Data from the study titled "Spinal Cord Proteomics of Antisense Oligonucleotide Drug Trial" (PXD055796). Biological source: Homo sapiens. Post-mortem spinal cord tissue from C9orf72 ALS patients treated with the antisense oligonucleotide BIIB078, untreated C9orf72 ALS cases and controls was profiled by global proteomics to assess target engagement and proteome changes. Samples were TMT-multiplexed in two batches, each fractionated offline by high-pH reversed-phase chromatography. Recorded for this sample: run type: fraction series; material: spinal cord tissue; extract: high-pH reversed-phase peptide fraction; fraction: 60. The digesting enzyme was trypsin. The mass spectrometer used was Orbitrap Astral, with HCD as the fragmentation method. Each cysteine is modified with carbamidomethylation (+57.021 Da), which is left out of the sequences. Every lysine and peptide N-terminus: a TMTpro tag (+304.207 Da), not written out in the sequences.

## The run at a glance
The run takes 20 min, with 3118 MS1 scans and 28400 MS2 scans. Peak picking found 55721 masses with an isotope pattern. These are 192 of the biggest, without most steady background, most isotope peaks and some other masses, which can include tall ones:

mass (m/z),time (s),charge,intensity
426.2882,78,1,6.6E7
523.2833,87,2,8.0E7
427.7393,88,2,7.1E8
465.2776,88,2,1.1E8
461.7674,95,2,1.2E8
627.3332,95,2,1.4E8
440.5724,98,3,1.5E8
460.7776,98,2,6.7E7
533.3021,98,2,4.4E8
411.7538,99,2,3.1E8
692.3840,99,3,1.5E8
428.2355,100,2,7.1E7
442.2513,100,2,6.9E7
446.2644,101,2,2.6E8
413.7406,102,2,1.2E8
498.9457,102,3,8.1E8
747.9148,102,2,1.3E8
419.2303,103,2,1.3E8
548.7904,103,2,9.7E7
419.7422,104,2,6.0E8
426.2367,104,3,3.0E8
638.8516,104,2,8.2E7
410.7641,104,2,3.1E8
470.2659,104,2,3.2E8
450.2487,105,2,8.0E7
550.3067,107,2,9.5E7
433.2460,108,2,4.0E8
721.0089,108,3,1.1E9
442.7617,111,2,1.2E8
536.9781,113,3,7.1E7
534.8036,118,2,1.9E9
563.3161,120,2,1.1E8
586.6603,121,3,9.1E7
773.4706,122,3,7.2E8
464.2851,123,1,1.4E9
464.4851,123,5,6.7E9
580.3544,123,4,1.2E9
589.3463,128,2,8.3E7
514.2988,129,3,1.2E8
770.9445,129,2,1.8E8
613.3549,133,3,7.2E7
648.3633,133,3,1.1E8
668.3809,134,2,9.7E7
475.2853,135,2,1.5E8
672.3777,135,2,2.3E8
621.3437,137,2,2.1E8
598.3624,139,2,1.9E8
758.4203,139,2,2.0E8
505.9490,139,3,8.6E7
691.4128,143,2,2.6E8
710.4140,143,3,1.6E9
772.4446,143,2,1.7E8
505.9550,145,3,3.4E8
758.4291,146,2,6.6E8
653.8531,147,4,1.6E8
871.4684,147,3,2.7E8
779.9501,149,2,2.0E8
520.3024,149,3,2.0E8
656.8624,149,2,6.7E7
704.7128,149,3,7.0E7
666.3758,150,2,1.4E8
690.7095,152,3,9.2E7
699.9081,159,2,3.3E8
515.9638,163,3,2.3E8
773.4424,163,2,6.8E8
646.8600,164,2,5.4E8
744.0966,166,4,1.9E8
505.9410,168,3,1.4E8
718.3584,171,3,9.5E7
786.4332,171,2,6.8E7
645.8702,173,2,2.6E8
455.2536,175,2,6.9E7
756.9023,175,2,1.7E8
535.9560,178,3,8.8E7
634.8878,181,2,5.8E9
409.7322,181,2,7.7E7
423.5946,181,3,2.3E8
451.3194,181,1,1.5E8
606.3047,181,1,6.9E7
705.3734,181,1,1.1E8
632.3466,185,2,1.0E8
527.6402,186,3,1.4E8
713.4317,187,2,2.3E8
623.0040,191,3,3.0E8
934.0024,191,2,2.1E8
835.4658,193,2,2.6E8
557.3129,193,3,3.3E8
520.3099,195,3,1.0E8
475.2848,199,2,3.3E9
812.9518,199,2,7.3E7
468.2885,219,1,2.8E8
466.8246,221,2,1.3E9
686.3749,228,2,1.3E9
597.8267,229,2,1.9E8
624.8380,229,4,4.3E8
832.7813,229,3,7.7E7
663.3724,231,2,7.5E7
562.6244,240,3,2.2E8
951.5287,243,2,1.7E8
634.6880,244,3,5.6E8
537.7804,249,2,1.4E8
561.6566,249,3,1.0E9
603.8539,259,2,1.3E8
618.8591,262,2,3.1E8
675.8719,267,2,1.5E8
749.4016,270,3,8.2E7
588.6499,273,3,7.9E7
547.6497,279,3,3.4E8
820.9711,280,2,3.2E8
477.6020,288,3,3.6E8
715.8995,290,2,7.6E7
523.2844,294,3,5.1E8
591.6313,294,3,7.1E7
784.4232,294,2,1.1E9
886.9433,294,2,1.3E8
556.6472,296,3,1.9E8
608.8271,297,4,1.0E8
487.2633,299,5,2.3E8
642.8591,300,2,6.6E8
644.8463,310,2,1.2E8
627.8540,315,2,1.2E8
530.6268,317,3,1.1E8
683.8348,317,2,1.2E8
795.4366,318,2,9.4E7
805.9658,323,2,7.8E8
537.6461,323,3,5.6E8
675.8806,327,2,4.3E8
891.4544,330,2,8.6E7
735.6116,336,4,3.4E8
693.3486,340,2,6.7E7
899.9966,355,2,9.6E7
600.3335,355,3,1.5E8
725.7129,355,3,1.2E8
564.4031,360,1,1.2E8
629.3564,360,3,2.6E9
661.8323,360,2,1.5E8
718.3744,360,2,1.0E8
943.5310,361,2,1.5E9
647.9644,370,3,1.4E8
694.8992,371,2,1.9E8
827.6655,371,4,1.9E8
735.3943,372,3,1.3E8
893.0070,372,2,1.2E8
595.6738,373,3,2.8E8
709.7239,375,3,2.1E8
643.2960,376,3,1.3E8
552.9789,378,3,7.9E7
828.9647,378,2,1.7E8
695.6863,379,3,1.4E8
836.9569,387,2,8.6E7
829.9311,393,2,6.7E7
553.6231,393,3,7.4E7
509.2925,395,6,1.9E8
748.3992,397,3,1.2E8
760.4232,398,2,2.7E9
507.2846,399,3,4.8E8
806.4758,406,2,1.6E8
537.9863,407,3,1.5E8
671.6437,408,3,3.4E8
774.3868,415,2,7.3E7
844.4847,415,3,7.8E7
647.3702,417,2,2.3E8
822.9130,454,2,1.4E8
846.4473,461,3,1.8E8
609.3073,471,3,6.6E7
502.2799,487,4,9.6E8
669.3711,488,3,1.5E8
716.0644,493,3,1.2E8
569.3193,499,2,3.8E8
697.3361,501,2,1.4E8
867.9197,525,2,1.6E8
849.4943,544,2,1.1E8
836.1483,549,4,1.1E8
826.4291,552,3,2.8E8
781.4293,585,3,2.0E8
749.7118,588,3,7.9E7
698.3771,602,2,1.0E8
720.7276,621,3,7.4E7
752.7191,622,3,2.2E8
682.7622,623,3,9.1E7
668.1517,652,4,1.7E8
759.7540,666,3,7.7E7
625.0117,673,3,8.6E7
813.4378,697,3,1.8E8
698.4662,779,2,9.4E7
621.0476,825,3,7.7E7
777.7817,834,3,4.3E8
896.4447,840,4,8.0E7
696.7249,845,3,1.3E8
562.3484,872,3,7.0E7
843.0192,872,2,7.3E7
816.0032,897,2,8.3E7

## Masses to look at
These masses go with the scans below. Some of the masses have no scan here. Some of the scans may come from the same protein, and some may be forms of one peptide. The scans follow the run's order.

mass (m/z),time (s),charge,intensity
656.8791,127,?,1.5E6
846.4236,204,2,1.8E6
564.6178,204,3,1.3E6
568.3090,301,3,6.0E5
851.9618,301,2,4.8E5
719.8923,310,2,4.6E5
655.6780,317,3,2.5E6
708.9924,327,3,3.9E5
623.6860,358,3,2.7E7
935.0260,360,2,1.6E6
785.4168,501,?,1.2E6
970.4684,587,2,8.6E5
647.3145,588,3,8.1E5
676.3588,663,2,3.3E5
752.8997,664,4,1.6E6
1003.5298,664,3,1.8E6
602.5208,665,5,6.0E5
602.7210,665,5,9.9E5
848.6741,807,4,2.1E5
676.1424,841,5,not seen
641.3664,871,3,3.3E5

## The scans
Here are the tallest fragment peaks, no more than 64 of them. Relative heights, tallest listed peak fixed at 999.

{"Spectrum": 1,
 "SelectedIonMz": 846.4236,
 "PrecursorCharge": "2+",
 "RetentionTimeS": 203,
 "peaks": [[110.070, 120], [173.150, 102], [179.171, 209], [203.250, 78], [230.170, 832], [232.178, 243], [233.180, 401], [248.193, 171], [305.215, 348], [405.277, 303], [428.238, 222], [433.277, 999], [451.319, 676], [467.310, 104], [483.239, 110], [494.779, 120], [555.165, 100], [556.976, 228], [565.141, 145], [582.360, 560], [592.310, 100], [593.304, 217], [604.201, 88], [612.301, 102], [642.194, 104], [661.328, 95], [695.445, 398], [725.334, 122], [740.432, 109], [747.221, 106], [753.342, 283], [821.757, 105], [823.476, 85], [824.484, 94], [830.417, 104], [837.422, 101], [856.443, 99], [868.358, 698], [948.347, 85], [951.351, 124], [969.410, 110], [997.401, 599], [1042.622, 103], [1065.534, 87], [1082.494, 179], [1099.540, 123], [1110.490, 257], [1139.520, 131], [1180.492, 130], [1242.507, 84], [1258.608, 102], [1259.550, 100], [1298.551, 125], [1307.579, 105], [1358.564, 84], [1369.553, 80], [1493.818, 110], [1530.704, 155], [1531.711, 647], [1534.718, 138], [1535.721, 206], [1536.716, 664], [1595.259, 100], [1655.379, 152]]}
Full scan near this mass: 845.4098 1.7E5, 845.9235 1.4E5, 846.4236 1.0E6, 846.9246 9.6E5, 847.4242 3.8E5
What each peak is: y1 (451.319), y2 (582.360), y3 (695.445), y4 (824.484), y6 (1099.540), b1 (433.277), b2 (593.304), b3 (753.342), b4 (868.358), b5 (997.401), b6 (1110.490), a1 (405.277), a3 (725.334), a5 (969.410), a6 (1082.494), p-H2O++ (837.422), int CCDE (565.141), cleaved tag (305.215)
Likeliest peptide: QCCDEIMK, near certain
From: Isoform 2 of Rhotekin (RTKN, Q9BST9-2) (or a close relative)

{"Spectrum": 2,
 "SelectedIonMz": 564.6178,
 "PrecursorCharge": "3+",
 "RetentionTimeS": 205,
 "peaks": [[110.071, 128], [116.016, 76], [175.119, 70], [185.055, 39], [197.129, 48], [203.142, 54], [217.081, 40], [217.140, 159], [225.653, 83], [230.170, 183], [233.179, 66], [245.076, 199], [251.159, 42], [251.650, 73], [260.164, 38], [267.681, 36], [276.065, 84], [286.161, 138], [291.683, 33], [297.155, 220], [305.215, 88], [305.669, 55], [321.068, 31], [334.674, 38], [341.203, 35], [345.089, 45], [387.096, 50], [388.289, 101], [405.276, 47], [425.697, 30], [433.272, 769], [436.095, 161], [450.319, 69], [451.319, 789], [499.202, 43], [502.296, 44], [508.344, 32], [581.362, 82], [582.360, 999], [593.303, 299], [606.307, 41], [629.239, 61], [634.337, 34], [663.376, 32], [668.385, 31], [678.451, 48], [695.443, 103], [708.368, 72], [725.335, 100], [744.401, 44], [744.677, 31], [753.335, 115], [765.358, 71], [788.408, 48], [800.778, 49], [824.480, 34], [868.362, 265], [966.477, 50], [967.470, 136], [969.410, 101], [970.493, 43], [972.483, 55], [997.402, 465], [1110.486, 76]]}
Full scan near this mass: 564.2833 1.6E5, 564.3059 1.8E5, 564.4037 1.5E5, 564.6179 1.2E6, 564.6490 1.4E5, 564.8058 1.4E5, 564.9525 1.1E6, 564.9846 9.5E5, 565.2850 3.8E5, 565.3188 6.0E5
The same neutral mass as scan 1, at another charge and at about the same time. The peaks in common include scan 1's b3, b4, b5, b6, y1, y2, y3 and y4.
What each peak is: y1 (451.319), y2 (582.360), y2++ (291.683), y3 (695.443), y4 (824.480), b1 (433.272), b2 (593.303), b3 (753.335), b4 (868.362), b5 (997.402), b6 (1110.486), a1 (405.276), a3 (725.335), a5 (969.410), int DE-CO (217.081), int DE (245.076), int CD (276.065), int CC (321.068), int CCD (436.095), cleaved tag (305.215)
Likeliest peptide: QCCDEIMK, near certain
From: Isoform 2 of Rhotekin (RTKN, Q9BST9-2) (or a close relative)

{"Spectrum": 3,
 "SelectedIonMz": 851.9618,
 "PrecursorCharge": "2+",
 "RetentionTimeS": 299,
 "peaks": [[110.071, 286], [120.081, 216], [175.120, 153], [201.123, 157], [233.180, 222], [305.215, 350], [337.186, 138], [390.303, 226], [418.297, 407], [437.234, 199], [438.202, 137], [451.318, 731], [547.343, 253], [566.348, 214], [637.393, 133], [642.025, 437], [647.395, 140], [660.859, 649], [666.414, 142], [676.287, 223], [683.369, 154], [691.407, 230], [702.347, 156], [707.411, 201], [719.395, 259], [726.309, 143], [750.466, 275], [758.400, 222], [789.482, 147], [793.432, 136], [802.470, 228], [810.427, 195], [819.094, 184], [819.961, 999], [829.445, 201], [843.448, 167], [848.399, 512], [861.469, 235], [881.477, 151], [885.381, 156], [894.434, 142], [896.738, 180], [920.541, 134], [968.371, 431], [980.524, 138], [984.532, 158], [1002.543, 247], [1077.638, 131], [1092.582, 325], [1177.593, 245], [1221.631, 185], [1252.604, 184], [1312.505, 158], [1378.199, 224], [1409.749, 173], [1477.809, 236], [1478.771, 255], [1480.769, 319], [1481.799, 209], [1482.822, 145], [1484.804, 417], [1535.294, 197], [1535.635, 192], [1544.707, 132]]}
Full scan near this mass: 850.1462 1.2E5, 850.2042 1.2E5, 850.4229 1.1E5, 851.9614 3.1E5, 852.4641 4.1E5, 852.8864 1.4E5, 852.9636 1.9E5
What each peak is: y1 (451.318), y2 (566.348), y3 (637.393), y4 (750.466), y6 (984.532), b1 (418.297), b2 (547.343), b4 (719.395), b9 (1252.604), y6-CH4SO (920.541), y8-CH4SO (1092.582), y9-CH4SO (1221.631), b5-H2O (848.399), b7-CH4SO (1002.543), a1 (390.303), p-CH4SO++ (819.961), p-NH3++ (843.448), cleaved tag (305.215)
Likeliest peptide: LEGDM[+15.9949]SLADK, near certain
From: Protein AHNAK2 (AHNAK2, Q8IVF2)

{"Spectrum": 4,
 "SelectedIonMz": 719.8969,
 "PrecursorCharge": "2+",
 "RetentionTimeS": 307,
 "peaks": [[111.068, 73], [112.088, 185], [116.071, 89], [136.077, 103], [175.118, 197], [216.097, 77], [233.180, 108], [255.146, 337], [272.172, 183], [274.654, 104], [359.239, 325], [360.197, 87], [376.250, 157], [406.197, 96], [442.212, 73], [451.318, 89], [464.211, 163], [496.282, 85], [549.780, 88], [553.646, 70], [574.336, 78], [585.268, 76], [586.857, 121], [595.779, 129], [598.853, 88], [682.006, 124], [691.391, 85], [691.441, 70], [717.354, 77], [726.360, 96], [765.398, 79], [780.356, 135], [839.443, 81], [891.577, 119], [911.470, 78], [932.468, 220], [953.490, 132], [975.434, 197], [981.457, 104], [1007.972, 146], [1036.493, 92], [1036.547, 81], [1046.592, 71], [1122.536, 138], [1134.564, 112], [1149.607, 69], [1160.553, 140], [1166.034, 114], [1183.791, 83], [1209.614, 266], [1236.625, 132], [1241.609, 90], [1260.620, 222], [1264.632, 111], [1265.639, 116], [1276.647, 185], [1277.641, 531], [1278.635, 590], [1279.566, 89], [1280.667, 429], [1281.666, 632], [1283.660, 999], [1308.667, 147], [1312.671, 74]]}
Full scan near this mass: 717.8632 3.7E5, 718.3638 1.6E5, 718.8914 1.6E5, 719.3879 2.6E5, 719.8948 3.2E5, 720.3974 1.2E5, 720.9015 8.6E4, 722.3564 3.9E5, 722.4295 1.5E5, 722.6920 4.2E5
What each peak is: y1 (175.118), y2 (272.172), b3 (726.360), b4 (839.443), b5 (953.490), y2-NH3 (255.146), b7-H2O (1149.607), immonium R-NH3 (112.088), immonium Y (136.077)
Likeliest peptide: EEYINTLPR, very likely
From: Rho GTPase-activating protein 5 (ARHGAP5, Q13017)

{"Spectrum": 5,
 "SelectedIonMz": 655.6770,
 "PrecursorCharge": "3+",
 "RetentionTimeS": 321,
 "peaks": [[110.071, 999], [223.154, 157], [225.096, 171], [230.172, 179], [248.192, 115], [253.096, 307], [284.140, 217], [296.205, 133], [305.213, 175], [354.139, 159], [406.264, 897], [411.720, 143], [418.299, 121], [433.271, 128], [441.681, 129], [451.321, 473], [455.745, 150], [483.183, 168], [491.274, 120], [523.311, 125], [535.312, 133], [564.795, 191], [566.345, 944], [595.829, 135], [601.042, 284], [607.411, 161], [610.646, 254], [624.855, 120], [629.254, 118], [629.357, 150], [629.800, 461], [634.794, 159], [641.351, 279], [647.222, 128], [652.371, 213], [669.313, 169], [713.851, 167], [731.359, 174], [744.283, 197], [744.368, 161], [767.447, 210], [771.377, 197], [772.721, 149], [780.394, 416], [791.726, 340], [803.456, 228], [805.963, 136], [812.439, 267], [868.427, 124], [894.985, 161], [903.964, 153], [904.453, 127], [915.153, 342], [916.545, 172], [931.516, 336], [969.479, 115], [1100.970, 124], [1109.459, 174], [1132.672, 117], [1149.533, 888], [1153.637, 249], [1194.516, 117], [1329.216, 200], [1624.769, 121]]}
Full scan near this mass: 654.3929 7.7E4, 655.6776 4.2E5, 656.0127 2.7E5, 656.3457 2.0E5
What each peak is: y1 (451.321), y2 (566.345), y5 (931.516), y10++ (780.394), b1 (406.264), b7 (1149.533), y10-H2O++ (771.377), b8-H2O++ (634.794), int TDH (354.139), int ETDH (483.183), int PWDET (629.254), int PWDETD (744.283), immonium H (110.071), cleaved tag (305.213)
Likeliest peptide: TPWDETDHIDK, near certain
From: Rho GTPase-activating protein 5 (ARHGAP5, Q13017)

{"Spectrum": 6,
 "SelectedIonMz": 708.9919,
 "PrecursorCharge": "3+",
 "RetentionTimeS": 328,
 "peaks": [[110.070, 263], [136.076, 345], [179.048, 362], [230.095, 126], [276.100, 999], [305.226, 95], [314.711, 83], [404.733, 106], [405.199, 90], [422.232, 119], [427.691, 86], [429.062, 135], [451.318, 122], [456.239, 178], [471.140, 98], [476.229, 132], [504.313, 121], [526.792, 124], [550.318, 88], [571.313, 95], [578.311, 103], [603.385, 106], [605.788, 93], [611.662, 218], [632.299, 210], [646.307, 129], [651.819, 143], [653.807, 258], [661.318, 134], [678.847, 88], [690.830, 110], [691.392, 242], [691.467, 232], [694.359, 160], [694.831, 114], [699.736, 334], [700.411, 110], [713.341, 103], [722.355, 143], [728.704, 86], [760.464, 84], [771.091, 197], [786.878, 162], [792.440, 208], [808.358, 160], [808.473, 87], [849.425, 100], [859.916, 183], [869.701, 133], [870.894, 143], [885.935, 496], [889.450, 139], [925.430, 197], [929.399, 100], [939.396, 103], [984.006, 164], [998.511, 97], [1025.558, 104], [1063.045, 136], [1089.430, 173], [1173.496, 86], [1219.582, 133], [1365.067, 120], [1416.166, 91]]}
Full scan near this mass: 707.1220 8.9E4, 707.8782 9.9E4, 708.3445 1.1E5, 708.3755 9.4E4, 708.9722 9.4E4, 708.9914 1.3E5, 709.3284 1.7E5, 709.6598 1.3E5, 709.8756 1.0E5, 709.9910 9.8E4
What each peak is: y7 (808.358), y8 (939.396), y10 (1173.496), b3 (578.311), b4 (691.392), b5 (792.440), a3 (550.318), immonium Y (136.076)
Likeliest peptide: SGEITCYAMACTETAR, very likely
From: Tudor domain-containing protein 7 (TDRD7, Q8NHU6)

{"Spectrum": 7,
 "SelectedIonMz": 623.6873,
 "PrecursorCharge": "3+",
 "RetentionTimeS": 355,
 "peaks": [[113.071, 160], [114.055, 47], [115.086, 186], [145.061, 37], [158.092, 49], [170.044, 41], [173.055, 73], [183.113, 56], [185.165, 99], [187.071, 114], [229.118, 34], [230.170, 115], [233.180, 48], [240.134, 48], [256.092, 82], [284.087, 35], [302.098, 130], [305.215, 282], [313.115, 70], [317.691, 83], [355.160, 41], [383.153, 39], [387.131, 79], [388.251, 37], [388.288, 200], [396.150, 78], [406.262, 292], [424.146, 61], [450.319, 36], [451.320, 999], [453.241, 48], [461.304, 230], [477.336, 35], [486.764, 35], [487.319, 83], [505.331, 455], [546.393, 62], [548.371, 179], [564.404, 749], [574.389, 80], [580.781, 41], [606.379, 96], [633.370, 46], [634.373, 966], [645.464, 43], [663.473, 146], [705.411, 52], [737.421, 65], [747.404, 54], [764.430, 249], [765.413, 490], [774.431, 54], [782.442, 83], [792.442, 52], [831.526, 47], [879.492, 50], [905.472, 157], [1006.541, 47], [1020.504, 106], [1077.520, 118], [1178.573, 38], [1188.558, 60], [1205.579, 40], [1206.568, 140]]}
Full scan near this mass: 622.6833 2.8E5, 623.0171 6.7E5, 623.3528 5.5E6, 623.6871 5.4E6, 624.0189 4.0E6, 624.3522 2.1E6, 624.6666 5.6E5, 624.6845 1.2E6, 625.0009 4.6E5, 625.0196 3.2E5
What each peak is: y1 (451.320), y2 (548.371), b2 (505.331), b3 (634.373), b4 (705.411), b5 (792.442), b7 (1006.541), b2-H2O (487.319), b5-H2O (774.431), a2 (477.336), a3 (606.379), cleaved tag (305.215)
Likeliest peptide: SIEASVDVSEPK, near certain
From: Protein AHNAK2 (AHNAK2, Q8IVF2)

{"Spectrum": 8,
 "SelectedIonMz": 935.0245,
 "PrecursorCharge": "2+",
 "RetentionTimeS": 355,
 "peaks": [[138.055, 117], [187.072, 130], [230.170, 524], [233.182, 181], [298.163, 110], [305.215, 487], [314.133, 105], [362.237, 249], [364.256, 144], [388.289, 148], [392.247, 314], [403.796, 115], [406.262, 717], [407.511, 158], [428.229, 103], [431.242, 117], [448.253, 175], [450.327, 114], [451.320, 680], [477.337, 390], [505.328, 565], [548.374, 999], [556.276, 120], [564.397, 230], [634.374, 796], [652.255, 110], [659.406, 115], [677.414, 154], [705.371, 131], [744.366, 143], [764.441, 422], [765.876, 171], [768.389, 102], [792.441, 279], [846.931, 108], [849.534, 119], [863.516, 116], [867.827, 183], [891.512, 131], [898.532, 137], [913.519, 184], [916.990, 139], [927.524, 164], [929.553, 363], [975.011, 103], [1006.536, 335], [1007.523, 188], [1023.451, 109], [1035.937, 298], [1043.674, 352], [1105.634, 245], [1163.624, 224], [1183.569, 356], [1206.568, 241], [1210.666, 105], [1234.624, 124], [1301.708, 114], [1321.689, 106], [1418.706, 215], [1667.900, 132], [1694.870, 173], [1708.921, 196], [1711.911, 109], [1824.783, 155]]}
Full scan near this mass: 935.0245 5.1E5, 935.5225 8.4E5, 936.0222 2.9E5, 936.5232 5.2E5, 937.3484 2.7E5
Same neutral mass as scan 7, at another charge and at about the same time. The peaks in common include that scan's b2, b3, b5, b7, y1 and y2.
What each peak is: y1 (451.320), y2 (548.374), y3 (677.414), y4 (764.441), y5 (863.516), b1 (392.247), b2 (505.328), b3 (634.374), b5 (792.441), b6 (891.512), b7 (1006.536), b10 (1321.689), y3-H2O (659.406), a1 (364.256), a2 (477.337), int SEP (314.133), cleaved tag (305.215)
Likeliest peptide: SIEASVDVSEPK, near certain
From: Protein AHNAK2 (AHNAK2, Q8IVF2)

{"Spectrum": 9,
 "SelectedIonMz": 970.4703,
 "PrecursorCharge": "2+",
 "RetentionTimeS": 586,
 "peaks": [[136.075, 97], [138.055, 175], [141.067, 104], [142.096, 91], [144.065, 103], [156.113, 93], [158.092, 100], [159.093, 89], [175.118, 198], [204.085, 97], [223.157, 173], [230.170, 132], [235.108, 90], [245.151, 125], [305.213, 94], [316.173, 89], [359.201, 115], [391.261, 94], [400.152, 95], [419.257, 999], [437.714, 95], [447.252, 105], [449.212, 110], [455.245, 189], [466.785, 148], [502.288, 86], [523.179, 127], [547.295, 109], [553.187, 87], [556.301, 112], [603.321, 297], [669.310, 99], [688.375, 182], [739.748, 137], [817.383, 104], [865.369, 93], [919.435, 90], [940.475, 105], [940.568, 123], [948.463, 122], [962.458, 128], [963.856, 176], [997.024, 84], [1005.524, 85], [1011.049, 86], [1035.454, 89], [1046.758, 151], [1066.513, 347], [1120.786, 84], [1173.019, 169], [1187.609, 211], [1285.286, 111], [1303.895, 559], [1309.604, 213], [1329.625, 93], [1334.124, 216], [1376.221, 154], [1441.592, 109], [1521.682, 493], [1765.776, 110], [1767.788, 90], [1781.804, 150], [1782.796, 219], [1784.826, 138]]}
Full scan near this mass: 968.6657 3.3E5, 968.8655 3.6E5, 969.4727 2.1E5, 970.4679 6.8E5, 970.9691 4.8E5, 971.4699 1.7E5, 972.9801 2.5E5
What each peak is: y1 (175.118), y4 (603.321), y7 (919.435), y8 (1066.513), y10 (1309.604), y12 (1521.682), b1 (419.257), y1-NH3 (158.092), a1 (391.261), immonium W (159.093), cleaved tag (305.213)
Likeliest peptide: NPDNEFANMWIER, near certain
From: Dedicator of cytokinesis protein 1 (DOCK1, Q14185)

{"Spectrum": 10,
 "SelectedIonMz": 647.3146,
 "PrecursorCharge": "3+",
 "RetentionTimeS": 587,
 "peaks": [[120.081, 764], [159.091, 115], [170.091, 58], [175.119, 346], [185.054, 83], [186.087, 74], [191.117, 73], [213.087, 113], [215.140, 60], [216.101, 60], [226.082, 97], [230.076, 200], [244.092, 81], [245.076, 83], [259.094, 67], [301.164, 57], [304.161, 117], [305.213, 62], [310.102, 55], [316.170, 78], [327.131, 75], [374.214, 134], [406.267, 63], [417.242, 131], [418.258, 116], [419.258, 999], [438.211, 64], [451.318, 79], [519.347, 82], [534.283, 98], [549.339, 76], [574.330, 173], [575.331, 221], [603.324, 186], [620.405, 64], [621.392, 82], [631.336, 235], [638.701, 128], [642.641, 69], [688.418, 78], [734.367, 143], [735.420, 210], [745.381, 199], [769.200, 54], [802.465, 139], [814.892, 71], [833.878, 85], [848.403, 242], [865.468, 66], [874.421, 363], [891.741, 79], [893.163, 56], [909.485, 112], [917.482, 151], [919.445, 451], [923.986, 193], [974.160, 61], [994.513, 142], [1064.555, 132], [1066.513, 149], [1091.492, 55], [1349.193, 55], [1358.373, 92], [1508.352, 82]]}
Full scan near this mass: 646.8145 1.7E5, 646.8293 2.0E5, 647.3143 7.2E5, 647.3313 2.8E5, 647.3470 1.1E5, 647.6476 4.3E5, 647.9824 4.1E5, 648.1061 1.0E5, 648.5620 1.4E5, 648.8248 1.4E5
The same neutral mass as scan 9, in a different charge state and at about the same time. Recurring here: scan 9's b1, y1, y4, y7 and y8.
What each peak is: y1 (175.119), y2 (304.161), y3 (417.242), y4 (603.324), y5 (734.367), y6 (848.403), y7 (919.445), y8 (1066.513), b1 (419.258), b3 (631.336), b4 (745.381), b5 (874.421), int AN (186.087), int PD (213.087), int NE-H2O (226.082), int DN (230.076), int NE (244.092), int PDN (327.131), immonium F (120.081), immonium W (159.091), cleaved tag (305.213)
Likeliest peptide: NPDNEFANMWIER, near certain
From: Dedicator of cytokinesis protein 1 (DOCK1, Q14185)

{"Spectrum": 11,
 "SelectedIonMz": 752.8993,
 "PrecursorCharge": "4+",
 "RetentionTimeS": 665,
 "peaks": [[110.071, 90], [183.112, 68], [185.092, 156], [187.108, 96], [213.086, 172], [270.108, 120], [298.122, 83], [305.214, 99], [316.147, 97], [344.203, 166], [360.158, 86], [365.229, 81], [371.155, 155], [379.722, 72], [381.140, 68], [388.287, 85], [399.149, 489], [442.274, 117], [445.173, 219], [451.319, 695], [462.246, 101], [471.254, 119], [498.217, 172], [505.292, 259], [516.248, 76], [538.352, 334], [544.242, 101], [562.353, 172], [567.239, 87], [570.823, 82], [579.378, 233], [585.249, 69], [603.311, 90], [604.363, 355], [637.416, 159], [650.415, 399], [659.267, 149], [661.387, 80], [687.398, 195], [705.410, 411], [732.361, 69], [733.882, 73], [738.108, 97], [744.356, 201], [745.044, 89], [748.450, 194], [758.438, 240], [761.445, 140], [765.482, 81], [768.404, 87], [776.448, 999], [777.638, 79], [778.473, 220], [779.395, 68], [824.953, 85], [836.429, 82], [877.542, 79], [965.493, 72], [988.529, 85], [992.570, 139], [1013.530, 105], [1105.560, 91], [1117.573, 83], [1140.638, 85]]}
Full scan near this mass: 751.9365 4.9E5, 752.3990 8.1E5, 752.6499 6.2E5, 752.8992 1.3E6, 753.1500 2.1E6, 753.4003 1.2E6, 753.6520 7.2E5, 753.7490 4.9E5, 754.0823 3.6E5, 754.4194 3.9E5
What each peak is: y1 (451.319), y2 (579.378), y3 (650.415), y4 (778.473), y5 (877.542), y6 (992.570), y11++ (768.404), y12++ (824.953), b2 (505.292), b3 (604.363), b4 (705.410), b5 (776.448), b7 (988.529), y2-NH3 (562.353), y4-NH3 (761.445), b4-H2O (687.398), b5-H2O (758.438), a5 (748.450), int PS (185.092), int VS (187.108), int PD (213.086), int PDG (270.108), int MEV (360.158), int PDGE (399.149), int PSME (445.173), int PDGEV (498.217), int PSMEV (544.242), int PDGEVS (585.249), int PSMEVD (659.267), cleaved tag (305.214)
Likeliest peptide: AEVTAPDGEVSLPSMEVDVQAQK, near certain
From: Protein AHNAK2 (AHNAK2, Q8IVF2)

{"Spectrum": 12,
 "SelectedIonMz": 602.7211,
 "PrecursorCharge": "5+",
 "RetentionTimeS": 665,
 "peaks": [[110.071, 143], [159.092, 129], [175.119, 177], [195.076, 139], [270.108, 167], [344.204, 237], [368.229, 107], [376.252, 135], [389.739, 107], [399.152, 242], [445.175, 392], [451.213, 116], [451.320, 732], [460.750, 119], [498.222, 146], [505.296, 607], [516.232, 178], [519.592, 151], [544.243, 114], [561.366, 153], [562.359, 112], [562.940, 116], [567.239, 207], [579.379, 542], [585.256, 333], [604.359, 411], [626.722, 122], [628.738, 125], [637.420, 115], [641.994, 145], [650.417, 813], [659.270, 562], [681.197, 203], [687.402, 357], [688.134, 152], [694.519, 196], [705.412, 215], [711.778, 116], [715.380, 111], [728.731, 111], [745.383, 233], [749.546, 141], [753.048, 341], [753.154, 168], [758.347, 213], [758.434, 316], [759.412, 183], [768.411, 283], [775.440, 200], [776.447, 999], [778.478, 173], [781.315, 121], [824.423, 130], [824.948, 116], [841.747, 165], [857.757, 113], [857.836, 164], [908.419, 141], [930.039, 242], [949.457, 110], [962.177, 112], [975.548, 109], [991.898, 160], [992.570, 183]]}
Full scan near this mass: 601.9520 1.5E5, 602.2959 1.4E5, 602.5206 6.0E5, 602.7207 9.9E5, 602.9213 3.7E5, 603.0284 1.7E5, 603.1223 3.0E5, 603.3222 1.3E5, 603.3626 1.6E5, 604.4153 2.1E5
What each peak is: y1 (451.320), y2 (579.379), y3 (650.417), y4 (778.478), y4++ (389.739), y6 (992.570), y11++ (768.411), y12++ (824.948), b1 (376.252), b2 (505.296), b3 (604.359), b4 (705.412), b5 (776.447), y2-H2O (561.366), y2-NH3 (562.359), y6-NH3 (975.548), b4-H2O (687.402), b5-H2O (758.434), int PDG (270.108), int PDGE (399.152), int PSME (445.175), int PDGEV (498.222), int PSMEV (544.243), int PDGEVS (585.256), int PSMEVD (659.270)
Likeliest peptide: AEVTAPDGEVSLPSMEVDVQAQK isolated at M+1, near certain
From: Protein AHNAK2 (AHNAK2, Q8IVF2)

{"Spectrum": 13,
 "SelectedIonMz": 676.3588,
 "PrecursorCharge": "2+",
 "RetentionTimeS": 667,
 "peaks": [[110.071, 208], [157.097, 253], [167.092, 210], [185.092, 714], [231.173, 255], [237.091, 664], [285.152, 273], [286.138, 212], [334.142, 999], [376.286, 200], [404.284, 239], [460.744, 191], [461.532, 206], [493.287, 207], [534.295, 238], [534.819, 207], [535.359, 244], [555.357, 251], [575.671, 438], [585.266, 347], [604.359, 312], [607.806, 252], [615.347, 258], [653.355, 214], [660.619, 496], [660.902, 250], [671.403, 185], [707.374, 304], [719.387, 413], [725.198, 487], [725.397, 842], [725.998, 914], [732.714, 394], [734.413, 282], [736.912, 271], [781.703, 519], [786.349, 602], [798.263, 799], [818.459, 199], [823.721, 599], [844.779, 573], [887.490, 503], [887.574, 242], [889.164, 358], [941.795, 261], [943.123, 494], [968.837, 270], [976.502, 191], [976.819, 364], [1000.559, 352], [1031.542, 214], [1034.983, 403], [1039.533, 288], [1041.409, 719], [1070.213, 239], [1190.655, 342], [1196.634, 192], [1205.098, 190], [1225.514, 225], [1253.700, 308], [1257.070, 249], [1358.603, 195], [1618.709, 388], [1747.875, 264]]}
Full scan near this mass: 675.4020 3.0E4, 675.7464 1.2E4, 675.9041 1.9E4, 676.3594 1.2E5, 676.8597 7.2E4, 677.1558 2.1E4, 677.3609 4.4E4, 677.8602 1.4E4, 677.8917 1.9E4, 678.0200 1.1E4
What each peak is: y2 (237.091), y3 (334.142), b1 (404.284), b3 (604.359), b4 (719.387), b5 (818.459), b6-H2O (887.490), b7-H2O (1000.559), a1 (376.286)
Likeliest peptide: VEADVSLPSM, near certain
From: Protein AHNAK2 (AHNAK2, Q8IVF2)

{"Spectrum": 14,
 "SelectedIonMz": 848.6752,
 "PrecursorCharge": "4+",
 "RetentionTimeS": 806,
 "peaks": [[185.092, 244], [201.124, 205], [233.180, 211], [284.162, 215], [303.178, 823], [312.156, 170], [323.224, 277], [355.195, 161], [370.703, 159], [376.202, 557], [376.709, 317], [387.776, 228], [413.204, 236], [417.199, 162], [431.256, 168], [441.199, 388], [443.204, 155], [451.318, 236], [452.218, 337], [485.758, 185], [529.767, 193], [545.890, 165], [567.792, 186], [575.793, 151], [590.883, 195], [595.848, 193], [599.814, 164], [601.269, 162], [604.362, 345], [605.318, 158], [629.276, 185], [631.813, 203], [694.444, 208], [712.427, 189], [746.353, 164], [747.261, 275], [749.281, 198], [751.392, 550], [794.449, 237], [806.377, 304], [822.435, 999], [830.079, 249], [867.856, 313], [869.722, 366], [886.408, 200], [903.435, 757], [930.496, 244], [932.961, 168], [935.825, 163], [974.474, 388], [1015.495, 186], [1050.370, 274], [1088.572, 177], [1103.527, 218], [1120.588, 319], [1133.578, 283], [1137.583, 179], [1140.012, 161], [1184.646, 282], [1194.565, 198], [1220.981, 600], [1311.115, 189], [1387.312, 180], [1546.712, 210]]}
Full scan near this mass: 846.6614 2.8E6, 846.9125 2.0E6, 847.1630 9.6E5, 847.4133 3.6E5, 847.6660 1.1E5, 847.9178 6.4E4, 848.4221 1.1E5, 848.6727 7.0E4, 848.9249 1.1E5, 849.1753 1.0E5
What each peak is: y3 (303.178), y8 (806.377), y9 (903.435), y9++ (452.218), y10 (974.474), y15 (1546.712), y20++ (1015.495), b3 (604.362), b4 (751.392), b5 (822.435), b8 (1133.578), y9-NH3 (886.408), int PSV (284.162), int PDV (312.156), int PSVE (413.204), int SVET (417.199), int PDVE (441.199), int PGSMLD (601.269), int PSVETD (629.276)
Likeliest peptide: AEVM[+15.9949]APDVEVSLPSVETDVQAPGSMLDGAR isolated at M+1, very likely
From: Protein AHNAK2 (AHNAK2, Q8IVF2)

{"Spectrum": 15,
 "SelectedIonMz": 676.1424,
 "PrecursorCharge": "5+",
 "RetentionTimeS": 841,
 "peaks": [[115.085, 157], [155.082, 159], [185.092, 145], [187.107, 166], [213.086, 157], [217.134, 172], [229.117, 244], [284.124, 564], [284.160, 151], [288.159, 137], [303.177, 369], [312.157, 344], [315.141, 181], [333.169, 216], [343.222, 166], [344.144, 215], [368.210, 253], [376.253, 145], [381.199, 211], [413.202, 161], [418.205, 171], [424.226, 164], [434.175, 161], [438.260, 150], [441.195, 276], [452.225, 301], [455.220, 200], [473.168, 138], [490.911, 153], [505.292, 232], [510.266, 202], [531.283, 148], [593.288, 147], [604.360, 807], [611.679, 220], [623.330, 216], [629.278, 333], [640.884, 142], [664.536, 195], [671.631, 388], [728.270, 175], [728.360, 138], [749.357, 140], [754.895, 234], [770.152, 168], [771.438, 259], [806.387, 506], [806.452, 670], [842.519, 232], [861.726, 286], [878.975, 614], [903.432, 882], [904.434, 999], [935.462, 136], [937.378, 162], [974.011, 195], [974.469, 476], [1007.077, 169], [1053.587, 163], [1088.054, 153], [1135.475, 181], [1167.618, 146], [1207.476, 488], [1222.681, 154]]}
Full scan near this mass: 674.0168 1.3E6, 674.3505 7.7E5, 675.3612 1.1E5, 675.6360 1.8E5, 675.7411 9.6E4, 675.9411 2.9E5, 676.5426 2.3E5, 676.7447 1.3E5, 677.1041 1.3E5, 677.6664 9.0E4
What each peak is: y3 (303.177), y4 (418.205), y5 (531.283), y7 (749.357), y8 (806.387), y9 (903.432), y9++ (452.225), y10 (974.469), b1 (376.253), b2 (505.292), b3 (604.360), b5 (806.452), int APD (284.124), int PSV (284.160), int PDV (312.157), int DVE (344.144), int PSVE (413.202), int PDVE (441.195), int PSVETD (629.278), y9 isotope (904.434)
Likeliest peptide: AEVMAPDVEVSLPSVETDVQAPGSMLDGAR isolated at M+2, very likely
From: Protein AHNAK2 (AHNAK2, Q8IVF2)

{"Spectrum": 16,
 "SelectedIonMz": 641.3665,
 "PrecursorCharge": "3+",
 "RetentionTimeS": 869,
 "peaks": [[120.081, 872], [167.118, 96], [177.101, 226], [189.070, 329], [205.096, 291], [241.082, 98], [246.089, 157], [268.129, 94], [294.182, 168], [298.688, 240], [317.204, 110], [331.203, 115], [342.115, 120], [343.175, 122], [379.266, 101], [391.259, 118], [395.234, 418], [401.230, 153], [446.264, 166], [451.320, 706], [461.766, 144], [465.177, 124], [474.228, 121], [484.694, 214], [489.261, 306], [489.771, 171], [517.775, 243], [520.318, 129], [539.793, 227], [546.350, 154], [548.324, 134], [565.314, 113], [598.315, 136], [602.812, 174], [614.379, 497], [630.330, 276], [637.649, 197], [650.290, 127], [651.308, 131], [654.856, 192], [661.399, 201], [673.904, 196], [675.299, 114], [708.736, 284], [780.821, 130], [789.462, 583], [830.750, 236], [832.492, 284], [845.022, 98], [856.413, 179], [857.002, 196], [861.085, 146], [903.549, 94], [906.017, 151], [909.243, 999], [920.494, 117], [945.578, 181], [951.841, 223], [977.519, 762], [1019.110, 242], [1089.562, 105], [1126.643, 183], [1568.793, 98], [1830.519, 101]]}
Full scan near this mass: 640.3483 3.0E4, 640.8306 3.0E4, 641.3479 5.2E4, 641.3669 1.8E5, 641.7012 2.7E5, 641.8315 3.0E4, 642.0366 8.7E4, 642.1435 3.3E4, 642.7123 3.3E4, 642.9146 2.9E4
What each peak is: y1 (451.320), y2 (614.379), y5 (945.578), b2 (548.324), b3 (661.399), b5 (789.462), b6 (920.494), b7 (977.519), a2 (520.318), int GMG (246.089), immonium F (120.081)
Likeliest peptide: GWLAGMGFALYK, near certain
From: Immunoglobulin superfamily member 1 (IGSF1, Q8N6C5)

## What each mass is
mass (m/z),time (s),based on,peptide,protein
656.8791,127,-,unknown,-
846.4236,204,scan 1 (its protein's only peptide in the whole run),QCCDEIMK,RTKN (or a close relative) (rests on one peptide)
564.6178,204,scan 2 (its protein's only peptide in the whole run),QCCDEIMK,RTKN (or a close relative) (rests on one peptide)
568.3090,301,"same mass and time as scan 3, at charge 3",LEGDM[+15.9949]SLADK,AHNAK2
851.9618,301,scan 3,LEGDM[+15.9949]SLADK,AHNAK2
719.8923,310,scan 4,EEYINTLPR,ARHGAP5
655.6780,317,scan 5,TPWDETDHIDK,ARHGAP5
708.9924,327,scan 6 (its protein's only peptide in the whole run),SGEITCYAMACTETAR,TDRD7 (rests on one peptide)
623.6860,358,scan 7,SIEASVDVSEPK,AHNAK2
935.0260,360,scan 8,SIEASVDVSEPK,AHNAK2
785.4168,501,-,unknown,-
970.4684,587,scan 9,NPDNEFANMWIER,DOCK1
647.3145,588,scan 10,NPDNEFANMWIER,DOCK1
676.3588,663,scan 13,VEADVSLPSM,AHNAK2
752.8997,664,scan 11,AEVTAPDGEVSLPSMEVDVQAQK,AHNAK2
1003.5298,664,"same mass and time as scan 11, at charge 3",AEVTAPDGEVSLPSMEVDVQAQK,AHNAK2
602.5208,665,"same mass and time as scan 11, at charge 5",AEVTAPDGEVSLPSMEVDVQAQK,AHNAK2
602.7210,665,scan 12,AEVTAPDGEVSLPSMEVDVQAQK isolated at M+1,AHNAK2
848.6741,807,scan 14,AEVM[+15.9949]APDVEVSLPSVETDVQAPGSMLDGAR isolated at M+1,AHNAK2
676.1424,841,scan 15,AEVMAPDVEVSLPSVETDVQAPGSMLDGAR isolated at M+2,AHNAK2
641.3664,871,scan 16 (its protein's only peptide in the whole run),GWLAGMGFALYK,IGSF1 (rests on one peptide)

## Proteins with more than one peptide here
- Scans 3, 7, 8, 11, 12, 13, 14 and 15: 5 peptides of Protein AHNAK2 (AHNAK2, Q8IVF2). These scans cover residues 950-972, 1193-1202, 1676-1687, 2300-2309 and 4580-4609 of its 5795 residues.
- Scans 4 and 5: 2 peptides of Rho GTPase-activating protein 5 (ARHGAP5, Q13017). These scans cover residues 336-344 and 384-394 of its 1502 residues.